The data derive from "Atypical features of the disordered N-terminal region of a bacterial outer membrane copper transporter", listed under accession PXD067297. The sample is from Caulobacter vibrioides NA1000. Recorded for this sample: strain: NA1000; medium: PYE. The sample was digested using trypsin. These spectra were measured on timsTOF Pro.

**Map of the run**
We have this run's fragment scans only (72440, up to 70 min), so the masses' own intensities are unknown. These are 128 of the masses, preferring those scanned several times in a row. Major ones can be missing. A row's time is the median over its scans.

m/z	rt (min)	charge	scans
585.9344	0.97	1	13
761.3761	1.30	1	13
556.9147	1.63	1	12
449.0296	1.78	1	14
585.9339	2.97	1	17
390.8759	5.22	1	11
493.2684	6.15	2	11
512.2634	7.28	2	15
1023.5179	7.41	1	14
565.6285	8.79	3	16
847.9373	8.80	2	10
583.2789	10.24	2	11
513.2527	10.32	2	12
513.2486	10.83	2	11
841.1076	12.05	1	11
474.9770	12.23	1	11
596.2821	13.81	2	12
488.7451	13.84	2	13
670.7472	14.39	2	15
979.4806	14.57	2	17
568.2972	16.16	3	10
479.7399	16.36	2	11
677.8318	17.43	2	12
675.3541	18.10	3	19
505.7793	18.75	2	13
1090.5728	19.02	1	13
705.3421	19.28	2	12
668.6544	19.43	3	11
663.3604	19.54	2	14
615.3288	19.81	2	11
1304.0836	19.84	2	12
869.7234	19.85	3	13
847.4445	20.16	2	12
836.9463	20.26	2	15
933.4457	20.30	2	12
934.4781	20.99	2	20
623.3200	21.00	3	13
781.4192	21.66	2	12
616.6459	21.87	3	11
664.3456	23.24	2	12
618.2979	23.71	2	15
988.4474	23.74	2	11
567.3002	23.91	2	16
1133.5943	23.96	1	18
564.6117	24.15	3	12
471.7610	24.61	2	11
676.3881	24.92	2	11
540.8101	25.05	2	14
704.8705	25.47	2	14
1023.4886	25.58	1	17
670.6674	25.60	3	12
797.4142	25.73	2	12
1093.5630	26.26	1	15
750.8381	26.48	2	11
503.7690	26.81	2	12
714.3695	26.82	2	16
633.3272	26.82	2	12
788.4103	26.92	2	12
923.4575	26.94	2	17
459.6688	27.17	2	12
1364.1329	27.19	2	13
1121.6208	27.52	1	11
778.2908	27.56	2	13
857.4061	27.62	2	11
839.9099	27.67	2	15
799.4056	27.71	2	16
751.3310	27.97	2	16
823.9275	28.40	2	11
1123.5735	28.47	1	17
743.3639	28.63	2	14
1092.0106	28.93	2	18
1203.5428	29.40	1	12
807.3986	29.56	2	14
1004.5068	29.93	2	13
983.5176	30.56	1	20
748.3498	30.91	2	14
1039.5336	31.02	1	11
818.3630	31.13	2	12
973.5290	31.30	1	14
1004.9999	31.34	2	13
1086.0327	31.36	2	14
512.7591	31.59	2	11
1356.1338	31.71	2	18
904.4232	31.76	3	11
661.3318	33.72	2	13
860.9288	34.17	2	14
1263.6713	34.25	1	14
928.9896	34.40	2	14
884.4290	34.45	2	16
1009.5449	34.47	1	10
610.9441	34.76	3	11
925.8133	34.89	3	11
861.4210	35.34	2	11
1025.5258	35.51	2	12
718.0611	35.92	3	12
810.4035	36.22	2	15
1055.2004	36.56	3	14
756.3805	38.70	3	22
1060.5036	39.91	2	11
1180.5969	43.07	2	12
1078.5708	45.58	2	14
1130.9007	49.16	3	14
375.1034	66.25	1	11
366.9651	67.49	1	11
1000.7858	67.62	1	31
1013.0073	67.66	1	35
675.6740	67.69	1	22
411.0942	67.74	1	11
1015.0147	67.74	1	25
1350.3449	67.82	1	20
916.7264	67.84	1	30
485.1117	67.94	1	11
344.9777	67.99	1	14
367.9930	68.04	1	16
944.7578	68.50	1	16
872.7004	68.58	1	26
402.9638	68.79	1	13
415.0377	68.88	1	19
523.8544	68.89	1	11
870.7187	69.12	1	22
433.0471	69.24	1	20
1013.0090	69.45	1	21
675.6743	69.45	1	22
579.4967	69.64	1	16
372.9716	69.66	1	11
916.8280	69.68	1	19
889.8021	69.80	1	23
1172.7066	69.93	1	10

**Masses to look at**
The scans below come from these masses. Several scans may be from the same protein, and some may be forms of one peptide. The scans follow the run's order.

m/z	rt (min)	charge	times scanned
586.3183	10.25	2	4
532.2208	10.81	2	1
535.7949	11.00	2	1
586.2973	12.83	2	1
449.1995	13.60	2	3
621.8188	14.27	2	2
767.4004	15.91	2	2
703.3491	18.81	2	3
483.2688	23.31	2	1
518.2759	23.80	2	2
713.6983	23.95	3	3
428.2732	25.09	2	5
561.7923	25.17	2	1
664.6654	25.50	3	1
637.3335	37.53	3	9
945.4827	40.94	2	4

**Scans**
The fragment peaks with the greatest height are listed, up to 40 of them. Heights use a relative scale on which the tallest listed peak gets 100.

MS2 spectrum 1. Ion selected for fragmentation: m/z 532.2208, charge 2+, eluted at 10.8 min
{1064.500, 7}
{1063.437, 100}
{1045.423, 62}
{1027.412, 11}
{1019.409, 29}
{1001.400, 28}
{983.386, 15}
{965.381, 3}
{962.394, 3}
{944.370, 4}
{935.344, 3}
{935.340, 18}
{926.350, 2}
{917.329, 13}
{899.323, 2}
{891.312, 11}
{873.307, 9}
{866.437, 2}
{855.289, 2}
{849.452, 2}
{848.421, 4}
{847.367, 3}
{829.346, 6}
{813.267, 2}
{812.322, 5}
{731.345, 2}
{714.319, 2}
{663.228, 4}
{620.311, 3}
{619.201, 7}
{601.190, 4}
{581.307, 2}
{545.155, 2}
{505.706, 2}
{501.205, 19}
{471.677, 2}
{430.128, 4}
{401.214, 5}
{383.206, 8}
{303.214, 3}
Ion assignments: y2 +RK = 303.214, y4 +YD = 581.307, y6 +D[Cation:Ca]L = 847.367, y7 +D = 962.394, b7 = 917.329, y3-NH3 = 401.214, b7-H2O = 899.323, precursor = 1063.437
Call: TDDLYDRK, carrying a calcium ion in place of two protons (+37.947 Da) at an undetermined site (40%); else none of these (60%)
From: TonB-dependent receptor (CCNA_00210, A0A0H3C4Q2), if the peptide is right

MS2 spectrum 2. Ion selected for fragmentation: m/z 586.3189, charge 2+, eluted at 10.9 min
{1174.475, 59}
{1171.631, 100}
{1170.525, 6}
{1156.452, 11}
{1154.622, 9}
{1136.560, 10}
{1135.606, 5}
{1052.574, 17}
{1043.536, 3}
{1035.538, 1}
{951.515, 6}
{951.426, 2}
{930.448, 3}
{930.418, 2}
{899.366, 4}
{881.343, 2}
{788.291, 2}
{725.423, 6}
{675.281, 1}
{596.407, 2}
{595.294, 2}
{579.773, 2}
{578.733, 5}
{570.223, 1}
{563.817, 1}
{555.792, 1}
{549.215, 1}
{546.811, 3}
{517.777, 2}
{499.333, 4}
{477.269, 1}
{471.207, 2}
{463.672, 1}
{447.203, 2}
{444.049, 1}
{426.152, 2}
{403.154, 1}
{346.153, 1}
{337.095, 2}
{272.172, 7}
Ion assignments: y4 = 447.203, y8 = 930.448, y9 +L = 1043.536, b4 = 499.333, b6 +PE = 725.423, b8 +PE = 951.515, b9 +T = 1052.574, b9-NH3 = 1035.538, b9-H2O++ = 517.777, precursor = 1171.631
Call: KLTRPEPETT (99%)
From: TonB-dependent receptor (CCNA_00210, A0A0H3C4Q2)

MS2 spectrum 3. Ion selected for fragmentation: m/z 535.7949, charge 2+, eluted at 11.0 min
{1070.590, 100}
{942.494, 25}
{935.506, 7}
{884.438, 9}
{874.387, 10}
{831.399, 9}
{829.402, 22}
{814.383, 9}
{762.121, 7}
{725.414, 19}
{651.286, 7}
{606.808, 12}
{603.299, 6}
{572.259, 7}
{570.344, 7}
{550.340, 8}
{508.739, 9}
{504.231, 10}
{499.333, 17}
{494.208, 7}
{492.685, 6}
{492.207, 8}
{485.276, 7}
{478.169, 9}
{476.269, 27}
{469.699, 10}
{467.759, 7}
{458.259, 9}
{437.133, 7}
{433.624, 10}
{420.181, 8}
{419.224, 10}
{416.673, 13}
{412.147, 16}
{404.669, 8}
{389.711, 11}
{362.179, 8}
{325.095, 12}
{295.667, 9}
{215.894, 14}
Relative to scan 2, the neutral mass is about 101.05 Da lighter. The peaks in common include that scan's b4. Moved by the same mass: that scan's y8 to 829.402 (y7 here), y9 to 942.494 (y8 here).
Ion assignments: y5 = 572.259, y7 +TR = 829.402, y8 +L = 942.494, b4 = 499.333, b8++ = 476.269, b8-NH3++ = 467.759, precursor = 1070.590
Call: KLTRPEPET (98%)
From: TonB-dependent receptor (CCNA_00210, A0A0H3C4Q2)

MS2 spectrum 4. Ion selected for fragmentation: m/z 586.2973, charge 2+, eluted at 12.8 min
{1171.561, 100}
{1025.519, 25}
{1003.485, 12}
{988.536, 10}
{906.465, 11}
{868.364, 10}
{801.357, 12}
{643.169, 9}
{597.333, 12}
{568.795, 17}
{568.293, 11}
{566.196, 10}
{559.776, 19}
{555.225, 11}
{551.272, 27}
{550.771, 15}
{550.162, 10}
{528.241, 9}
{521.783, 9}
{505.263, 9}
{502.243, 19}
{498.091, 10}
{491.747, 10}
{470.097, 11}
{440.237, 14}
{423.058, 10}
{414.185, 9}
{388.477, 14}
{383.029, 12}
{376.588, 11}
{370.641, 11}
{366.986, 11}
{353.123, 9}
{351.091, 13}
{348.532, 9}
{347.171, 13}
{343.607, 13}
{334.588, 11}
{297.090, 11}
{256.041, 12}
Ion assignments: y7 = 801.357, b5 = 597.333, b9 = 1025.519, b8-H2O = 906.465
Call: LTRPEPETTQ (75%); else none of these (25%)
From: TonB-dependent receptor (CCNA_00210, A0A0H3C4Q2), if the peptide is right

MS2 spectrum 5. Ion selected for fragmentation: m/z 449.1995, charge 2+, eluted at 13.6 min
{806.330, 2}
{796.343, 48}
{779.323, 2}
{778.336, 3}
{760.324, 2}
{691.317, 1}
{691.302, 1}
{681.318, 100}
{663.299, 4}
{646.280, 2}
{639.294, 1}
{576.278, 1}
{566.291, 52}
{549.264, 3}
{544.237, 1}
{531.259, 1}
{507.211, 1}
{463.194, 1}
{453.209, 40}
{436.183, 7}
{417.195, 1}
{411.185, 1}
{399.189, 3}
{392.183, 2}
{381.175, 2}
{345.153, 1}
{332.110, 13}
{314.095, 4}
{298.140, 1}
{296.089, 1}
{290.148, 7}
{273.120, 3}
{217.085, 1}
Ion assignments: y2 +DR = 290.148, y3 +Y = 453.209, y4 +L = 566.291, y5 +D = 681.318, y6 +D = 796.343, b2 +TD = 217.085, b3 +D = 332.110, y2-NH3 = 273.120, y3-NH3 = 436.183, y4-NH3 = 549.264, y5-H2O = 663.299, y6-H2O = 778.336, y6-NH3 = 779.323, b3-H2O = 314.095, int(DLY) = 392.183, int(DDLY) = 507.211
Call: TDDLYDR (99%)
From: TonB-dependent receptor (CCNA_00210, A0A0H3C4Q2)

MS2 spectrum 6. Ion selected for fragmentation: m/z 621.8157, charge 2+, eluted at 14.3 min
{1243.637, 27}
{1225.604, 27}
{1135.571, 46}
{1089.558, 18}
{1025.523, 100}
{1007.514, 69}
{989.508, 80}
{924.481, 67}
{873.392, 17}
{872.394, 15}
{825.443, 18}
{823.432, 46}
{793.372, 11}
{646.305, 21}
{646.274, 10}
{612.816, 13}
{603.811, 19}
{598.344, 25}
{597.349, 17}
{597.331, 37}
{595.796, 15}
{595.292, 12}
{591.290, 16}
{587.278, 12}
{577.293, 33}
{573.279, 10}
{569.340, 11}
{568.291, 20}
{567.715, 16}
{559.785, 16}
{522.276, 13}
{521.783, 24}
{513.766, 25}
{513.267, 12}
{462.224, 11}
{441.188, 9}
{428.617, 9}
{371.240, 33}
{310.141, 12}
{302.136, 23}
Ion assignments: y6 = 646.305, y8 +PE = 872.394, b3 +LTR = 371.240, b5 +PE = 597.331, b7 +PE = 823.432, b8 +T = 924.481, b9 +T = 1025.523, b9++ = 513.267, b10++ +Q = 577.293, y3-NH3 = 302.136, b9-H2O = 1007.514, b10-H2O = 1135.571, b10-H2O++ = 568.291, a5 = 569.340, precursor-H2O++ = 612.816, y8 iso1 = 873.392
Call: LTRPEPETTQA (99%)
From: TonB-dependent receptor (CCNA_00210, A0A0H3C4Q2)

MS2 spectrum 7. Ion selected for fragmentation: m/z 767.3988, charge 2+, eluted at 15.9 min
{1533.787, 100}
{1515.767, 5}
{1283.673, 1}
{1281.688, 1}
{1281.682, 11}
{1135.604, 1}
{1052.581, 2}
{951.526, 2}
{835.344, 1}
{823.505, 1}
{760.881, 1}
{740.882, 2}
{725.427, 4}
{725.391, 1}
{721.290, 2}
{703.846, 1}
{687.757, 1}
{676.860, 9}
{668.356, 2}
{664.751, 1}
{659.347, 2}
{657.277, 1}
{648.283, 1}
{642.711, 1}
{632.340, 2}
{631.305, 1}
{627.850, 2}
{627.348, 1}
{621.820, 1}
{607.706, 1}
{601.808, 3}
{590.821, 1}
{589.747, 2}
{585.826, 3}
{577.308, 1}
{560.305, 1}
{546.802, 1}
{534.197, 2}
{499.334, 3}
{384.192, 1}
Relative to scan 2, this peptide measures about 362.16 Da heavier. Recurring here: scan 2's b4, b6, b8 and b9.
Ion assignments: b4 = 499.334, b6 +PE = 725.427, b8 +PE = 951.526, b9 +T = 1052.581, b10++ +T = 577.308, b11 +Q = 1281.682, b12++ +A = 676.860, b10-H2O = 1135.604, b11-H2O++ = 632.340, b12-NH3++ = 668.356, precursor = 1533.787
Call: KLTRPEPETTQAY (99%)
From: TonB-dependent receptor (CCNA_00210, A0A0H3C4Q2)

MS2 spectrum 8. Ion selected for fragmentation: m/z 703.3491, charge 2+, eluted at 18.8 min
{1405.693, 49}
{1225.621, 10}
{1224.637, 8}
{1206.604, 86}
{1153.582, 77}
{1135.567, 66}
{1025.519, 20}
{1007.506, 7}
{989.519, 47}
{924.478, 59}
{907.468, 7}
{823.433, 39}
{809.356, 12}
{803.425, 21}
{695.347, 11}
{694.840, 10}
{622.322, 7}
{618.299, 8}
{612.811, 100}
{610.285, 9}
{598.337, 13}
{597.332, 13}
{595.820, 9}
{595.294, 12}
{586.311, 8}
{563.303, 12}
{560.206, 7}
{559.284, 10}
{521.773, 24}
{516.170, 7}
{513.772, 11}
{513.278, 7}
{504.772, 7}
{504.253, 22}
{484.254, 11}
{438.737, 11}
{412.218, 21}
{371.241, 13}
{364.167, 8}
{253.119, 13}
Compared with scan 7, this peptide measures about 128.10 Da lighter. Moved by the same mass: scan 7's b4 to 371.241 (b3 here), b6 to 597.332 (b5 here), b8 to 823.433 (b7 here), b9 to 924.478 (b8 here), b11 to 1153.582 (b10 here).
Ion assignments: y2 +AY = 253.119, y7 = 809.356, b3 +LTR = 371.241, b5 +PE = 597.332, b7 +PE = 823.433, b7++ = 412.218, b8 +T = 924.478, b9 +T = 1025.519, b10 +Q = 1153.582, b11 +A = 1224.637, b11++ = 612.811, b8-NH3 = 907.468, b9-H2O = 1007.506, b9-H2O++ = 504.253, b10-H2O = 1135.567, b11-H2O = 1206.604, precursor-NH3++ = 694.840, precursor = 1405.693, int(TRPE) = 484.254, precursor-NH3++ iso1 = 695.347
Call: LTRPEPETTQAY (99%)
From: TonB-dependent receptor (CCNA_00210, A0A0H3C4Q2)

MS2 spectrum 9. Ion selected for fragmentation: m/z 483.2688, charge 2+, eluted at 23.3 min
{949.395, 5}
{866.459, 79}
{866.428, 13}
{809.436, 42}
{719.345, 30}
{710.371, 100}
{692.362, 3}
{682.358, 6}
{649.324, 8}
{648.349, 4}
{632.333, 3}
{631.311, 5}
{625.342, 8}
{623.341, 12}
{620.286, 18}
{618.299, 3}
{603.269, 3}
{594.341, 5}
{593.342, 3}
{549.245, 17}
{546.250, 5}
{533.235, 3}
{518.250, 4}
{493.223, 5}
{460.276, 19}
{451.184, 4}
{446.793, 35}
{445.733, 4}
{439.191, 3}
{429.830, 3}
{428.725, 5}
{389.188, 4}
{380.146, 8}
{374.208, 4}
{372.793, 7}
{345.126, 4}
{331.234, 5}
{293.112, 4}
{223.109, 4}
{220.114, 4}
Ion assignments: y3 +LAK = 331.234, y4 +E = 460.276, y5 +Y = 623.341, y6 +S = 710.371, y7 +V = 809.436, y8 +G = 866.459, y6-H2O = 692.362, int(YE) = 293.112, int(SYE) = 380.146
Call: VGVSYELAK (99%)
From: TonB-dependent receptor (CCNA_00210, A0A0H3C4Q2)

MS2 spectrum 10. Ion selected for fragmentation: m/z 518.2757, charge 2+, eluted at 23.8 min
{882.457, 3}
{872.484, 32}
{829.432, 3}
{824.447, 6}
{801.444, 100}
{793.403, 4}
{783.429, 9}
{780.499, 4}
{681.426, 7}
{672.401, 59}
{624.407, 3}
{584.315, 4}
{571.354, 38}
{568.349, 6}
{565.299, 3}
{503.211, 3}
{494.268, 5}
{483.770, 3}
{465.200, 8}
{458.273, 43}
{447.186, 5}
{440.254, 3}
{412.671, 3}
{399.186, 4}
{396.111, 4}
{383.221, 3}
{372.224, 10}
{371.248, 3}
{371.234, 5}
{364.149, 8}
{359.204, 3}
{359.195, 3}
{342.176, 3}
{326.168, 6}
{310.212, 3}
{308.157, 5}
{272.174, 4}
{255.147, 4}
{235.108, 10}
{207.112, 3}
Ion assignments: y2 +PR = 272.174, y3 +V = 371.234, y4 +S = 458.273, y5 +I = 571.354, y6 +T = 672.401, y7 +E = 801.444, y8 +A = 872.484, b2 +YA = 235.108, b3 +E = 364.149, b4 +T = 465.200, y2-NH3 = 255.147, y4-H2O = 440.254, y7-H2O = 783.429, b4-H2O = 447.186, a2 = 207.112
Call: YAETISVPR (99%)
From: TonB-dependent receptor (CCNA_00210, A0A0H3C4Q2)

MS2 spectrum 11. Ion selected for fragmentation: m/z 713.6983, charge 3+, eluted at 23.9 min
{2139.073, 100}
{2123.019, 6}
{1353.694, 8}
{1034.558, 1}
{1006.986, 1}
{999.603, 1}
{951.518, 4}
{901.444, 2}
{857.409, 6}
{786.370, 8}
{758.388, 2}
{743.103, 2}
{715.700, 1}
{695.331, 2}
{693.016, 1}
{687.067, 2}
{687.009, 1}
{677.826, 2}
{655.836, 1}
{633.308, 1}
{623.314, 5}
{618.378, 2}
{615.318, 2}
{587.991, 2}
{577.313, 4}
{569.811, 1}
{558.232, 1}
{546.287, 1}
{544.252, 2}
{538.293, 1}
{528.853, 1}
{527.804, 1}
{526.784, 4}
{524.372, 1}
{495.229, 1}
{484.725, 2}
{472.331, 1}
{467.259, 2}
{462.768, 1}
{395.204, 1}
Ion assignments: y3 +GYR = 395.204, y5 +DL = 623.314, y6 +Y = 786.370, y7 +A = 857.409, b8 = 951.518, b9++ +T = 526.784, b10++ +T = 577.313, b13++ +QAY = 758.388, y8-NH3++ = 484.725, b8-H2O++ = 467.259, b9-H2O = 1034.558
Call: KLTRPEPETTQAYDLGYR selected as M+1 (55%); else KLTRPEPETTQ[Deamidated]AYDLGYR (35%)
A deamidated peptide is hard to tell from a heavier isotope of the unmodified one.
From: TonB-dependent receptor (CCNA_00210, A0A0H3C4Q2)

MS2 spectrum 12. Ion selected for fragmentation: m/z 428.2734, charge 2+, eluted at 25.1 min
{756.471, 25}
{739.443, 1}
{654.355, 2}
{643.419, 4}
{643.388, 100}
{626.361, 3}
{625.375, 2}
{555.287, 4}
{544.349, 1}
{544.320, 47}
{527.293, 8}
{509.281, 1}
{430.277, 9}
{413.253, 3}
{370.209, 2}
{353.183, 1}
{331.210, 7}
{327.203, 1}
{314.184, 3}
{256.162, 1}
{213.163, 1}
Ion assignments: y3 +GVR = 331.210, y4 +V = 430.277, y5 +N = 544.320, y6 +V = 643.388, y7 +L = 756.471, b2 +VL = 213.163, y3-NH3 = 314.184, y4-NH3 = 413.253, y5-NH3 = 527.293, y6-NH3 = 626.361, y7-NH3 = 739.443, int(LVN) = 327.203, int(VNVG) = 370.209
Call: VLVNVGVR (99%)
From: TonB-dependent receptor (CCNA_00210, A0A0H3C4Q2)

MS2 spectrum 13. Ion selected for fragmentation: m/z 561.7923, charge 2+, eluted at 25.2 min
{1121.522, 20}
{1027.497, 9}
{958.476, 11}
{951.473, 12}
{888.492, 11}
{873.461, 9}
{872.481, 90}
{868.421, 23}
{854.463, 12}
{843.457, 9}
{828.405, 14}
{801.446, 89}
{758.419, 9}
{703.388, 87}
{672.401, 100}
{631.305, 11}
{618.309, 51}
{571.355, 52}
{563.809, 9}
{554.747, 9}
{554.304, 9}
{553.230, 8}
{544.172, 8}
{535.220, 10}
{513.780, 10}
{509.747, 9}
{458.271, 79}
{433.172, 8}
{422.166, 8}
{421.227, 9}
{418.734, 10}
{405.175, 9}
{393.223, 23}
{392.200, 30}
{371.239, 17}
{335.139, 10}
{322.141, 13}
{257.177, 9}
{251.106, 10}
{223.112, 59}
Against scan 10, this peptide measures about 87.03 Da heavier. The peaks in common include that scan's y3, y4, y5, y6, y7 and y8. Shifted by that mass: scan 10's b2 to 322.141 (b3 here).
Ion assignments: y3 +VPR = 371.239, y4 +S = 458.271, y5 +I = 571.355, y6 +T = 672.401, y7 +E = 801.446, y8 +A = 872.481, b3 +SYA = 322.141, y8-H2O = 854.463, b4-H2O = 433.172
Call: SYAETISVPR (99%)
From: TonB-dependent receptor (CCNA_00210, A0A0H3C4Q2)

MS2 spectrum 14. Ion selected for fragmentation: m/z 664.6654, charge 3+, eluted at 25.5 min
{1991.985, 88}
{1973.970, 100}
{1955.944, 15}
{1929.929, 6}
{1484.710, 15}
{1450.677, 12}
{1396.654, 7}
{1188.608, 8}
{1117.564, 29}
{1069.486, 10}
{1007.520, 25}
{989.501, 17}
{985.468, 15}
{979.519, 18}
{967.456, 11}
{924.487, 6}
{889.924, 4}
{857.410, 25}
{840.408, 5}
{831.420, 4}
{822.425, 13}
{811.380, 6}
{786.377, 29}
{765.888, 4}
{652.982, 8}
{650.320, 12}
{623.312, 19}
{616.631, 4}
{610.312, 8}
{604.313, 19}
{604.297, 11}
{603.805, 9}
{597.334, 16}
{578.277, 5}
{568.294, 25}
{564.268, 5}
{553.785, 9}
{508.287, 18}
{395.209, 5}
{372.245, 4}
Ion assignments: y3 +GYR = 395.209, y4 +L = 508.287, y5 +D = 623.312, y6 +Y = 786.377, y7 +A = 857.410, y8 +Q = 985.468, y14++ = 811.380, b5 = 597.334, b8 +PET = 924.487, b9 +T[Dehydrated] = 1007.520, b10++ +Q = 568.294, b11++ +A = 603.805, b13 +YD = 1484.710, y8-H2O = 967.456, b9-H2O = 989.501, b10-H2O = 1117.564, b11-H2O = 1188.608, a9 = 979.519, precursor = 1991.985
Call: LTRPEPETT[Dehydrated]QAYDLGYR (60%); else LTRPEPET[Dehydrated]TQAYDLGYR (20%); else LTRPEPE[Dehydrated]TTQAYDLGYR (5%)
The fragments leave the site open.
From: TonB-dependent receptor (CCNA_00210, A0A0H3C4Q2)

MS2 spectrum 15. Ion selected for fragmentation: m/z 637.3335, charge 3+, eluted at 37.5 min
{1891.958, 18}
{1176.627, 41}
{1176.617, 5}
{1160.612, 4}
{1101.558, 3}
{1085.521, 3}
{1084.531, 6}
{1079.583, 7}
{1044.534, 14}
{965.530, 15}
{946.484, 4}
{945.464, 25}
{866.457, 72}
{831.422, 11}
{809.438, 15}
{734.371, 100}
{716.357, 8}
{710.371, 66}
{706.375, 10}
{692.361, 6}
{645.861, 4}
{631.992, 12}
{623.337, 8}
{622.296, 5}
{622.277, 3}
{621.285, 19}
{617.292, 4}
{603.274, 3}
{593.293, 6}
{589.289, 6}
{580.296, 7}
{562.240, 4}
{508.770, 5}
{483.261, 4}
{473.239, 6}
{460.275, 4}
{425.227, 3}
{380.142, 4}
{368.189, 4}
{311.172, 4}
Compared with scan 9, this peptide measures about 944.46 Da heavier. Recurring here: that scan's y4, y5, y6, y7 and y8.
Ion assignments: y4 = 460.275, y5 +Y = 623.337, y6 +S = 710.371, y7 +V = 809.438, y8 +G = 866.457, y9 +V = 965.530, y11 +PN = 1176.627, b5 = 621.285, b6 +L = 734.371, b7 +P = 831.422, b8 +N = 945.464, b8++ = 473.239, b9 +V = 1044.534, b10 +G = 1101.558, y6-H2O = 692.361, y11-NH3++ = 580.296, b5-H2O = 603.274, b6-H2O = 716.357, b10-NH3 = 1084.531, a5 = 593.293, a6 = 706.375, int(PNV) = 311.172, int(PNVG) = 368.189, int(SYE) = 380.142
Call: KYDDVLPNVGVSYELAK (99%)
From: TonB-dependent receptor (CCNA_00210, A0A0H3C4Q2)

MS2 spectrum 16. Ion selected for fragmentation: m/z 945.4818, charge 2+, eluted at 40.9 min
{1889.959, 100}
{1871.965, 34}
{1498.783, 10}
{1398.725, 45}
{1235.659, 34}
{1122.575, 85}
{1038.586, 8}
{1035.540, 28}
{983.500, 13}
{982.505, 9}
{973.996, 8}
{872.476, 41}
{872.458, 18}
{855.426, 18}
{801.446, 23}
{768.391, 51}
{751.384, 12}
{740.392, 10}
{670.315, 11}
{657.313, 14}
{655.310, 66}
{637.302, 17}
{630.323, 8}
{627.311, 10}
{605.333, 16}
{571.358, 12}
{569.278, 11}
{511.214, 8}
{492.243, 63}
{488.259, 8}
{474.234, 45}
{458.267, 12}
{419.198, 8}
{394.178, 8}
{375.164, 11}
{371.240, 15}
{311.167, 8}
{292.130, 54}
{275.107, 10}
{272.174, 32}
Against scan 13, this peptide measures about 767.38 Da heavier. Shared peaks include that scan's y3, y4, y5, y7 and y8.
Ion assignments: y2 +PR = 272.174, y3 +V = 371.240, y4 +S = 458.267, y5 +I = 571.358, y7 +ET = 801.446, y8 +A = 872.476, y9 +Y = 1035.540, y10 +S = 1122.575, y11 +I = 1235.659, y12 +Y = 1398.725, b2 +YQ = 292.130, b4 +TV = 492.243, b5 +Y = 655.310, b6 +I = 768.391, b7 +S = 855.426, y13-H2O++ = 740.392, b2-NH3 = 275.107, b3-H2O = 375.164, b4-H2O = 474.234, b5-H2O = 637.302, a5 = 627.311, precursor = 1889.959
Call: YQTVYISYAETISVPR (99%)
From: TonB-dependent receptor (CCNA_00210, A0A0H3C4Q2)

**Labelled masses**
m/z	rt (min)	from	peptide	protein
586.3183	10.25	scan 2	KLTRPEPETT	TonB-dependent receptor (A0A0H3C4Q2)
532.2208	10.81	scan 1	TDDLYDRK + a calcium ion in place of two protons (+37.947 Da) (site open) (only a guess)	TonB-dependent receptor (A0A0H3C4Q2), if the peptide is right
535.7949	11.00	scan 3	KLTRPEPET	TonB-dependent receptor (A0A0H3C4Q2)
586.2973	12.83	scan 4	LTRPEPETTQ (uncertain)	TonB-dependent receptor (A0A0H3C4Q2), if the peptide is right
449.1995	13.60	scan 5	TDDLYDR	TonB-dependent receptor (A0A0H3C4Q2)
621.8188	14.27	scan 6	LTRPEPETTQA	TonB-dependent receptor (A0A0H3C4Q2)
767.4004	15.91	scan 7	KLTRPEPETTQAY	TonB-dependent receptor (A0A0H3C4Q2)
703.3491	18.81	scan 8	LTRPEPETTQAY	TonB-dependent receptor (A0A0H3C4Q2)
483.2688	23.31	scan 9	VGVSYELAK	TonB-dependent receptor (A0A0H3C4Q2)
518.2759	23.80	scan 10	YAETISVPR	TonB-dependent receptor (A0A0H3C4Q2)
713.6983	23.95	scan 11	KLTRPEPETTQAYDLGYR selected as M+1 (uncertain)	TonB-dependent receptor (A0A0H3C4Q2)
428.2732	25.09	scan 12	VLVNVGVR	TonB-dependent receptor (A0A0H3C4Q2)
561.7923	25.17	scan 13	SYAETISVPR	TonB-dependent receptor (A0A0H3C4Q2)
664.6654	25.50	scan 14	LTRPEPETT[Dehydrated]QAYDLGYR (site uncertain)	TonB-dependent receptor (A0A0H3C4Q2)
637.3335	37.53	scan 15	KYDDVLPNVGVSYELAK	TonB-dependent receptor (A0A0H3C4Q2)
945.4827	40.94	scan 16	YQTVYISYAETISVPR	TonB-dependent receptor (A0A0H3C4Q2)

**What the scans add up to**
- Scans 2, 3, 5, 6, 7, 8, 9, 10, 11, 12, 13, 14, 15 and 16: 14 peptides of TonB-dependent receptor (CCNA_00210, A0A0H3C4Q2). These scans cover residues 480-487 and 548-605 of its 803 residues. Scans 1 and 4 may belong here too.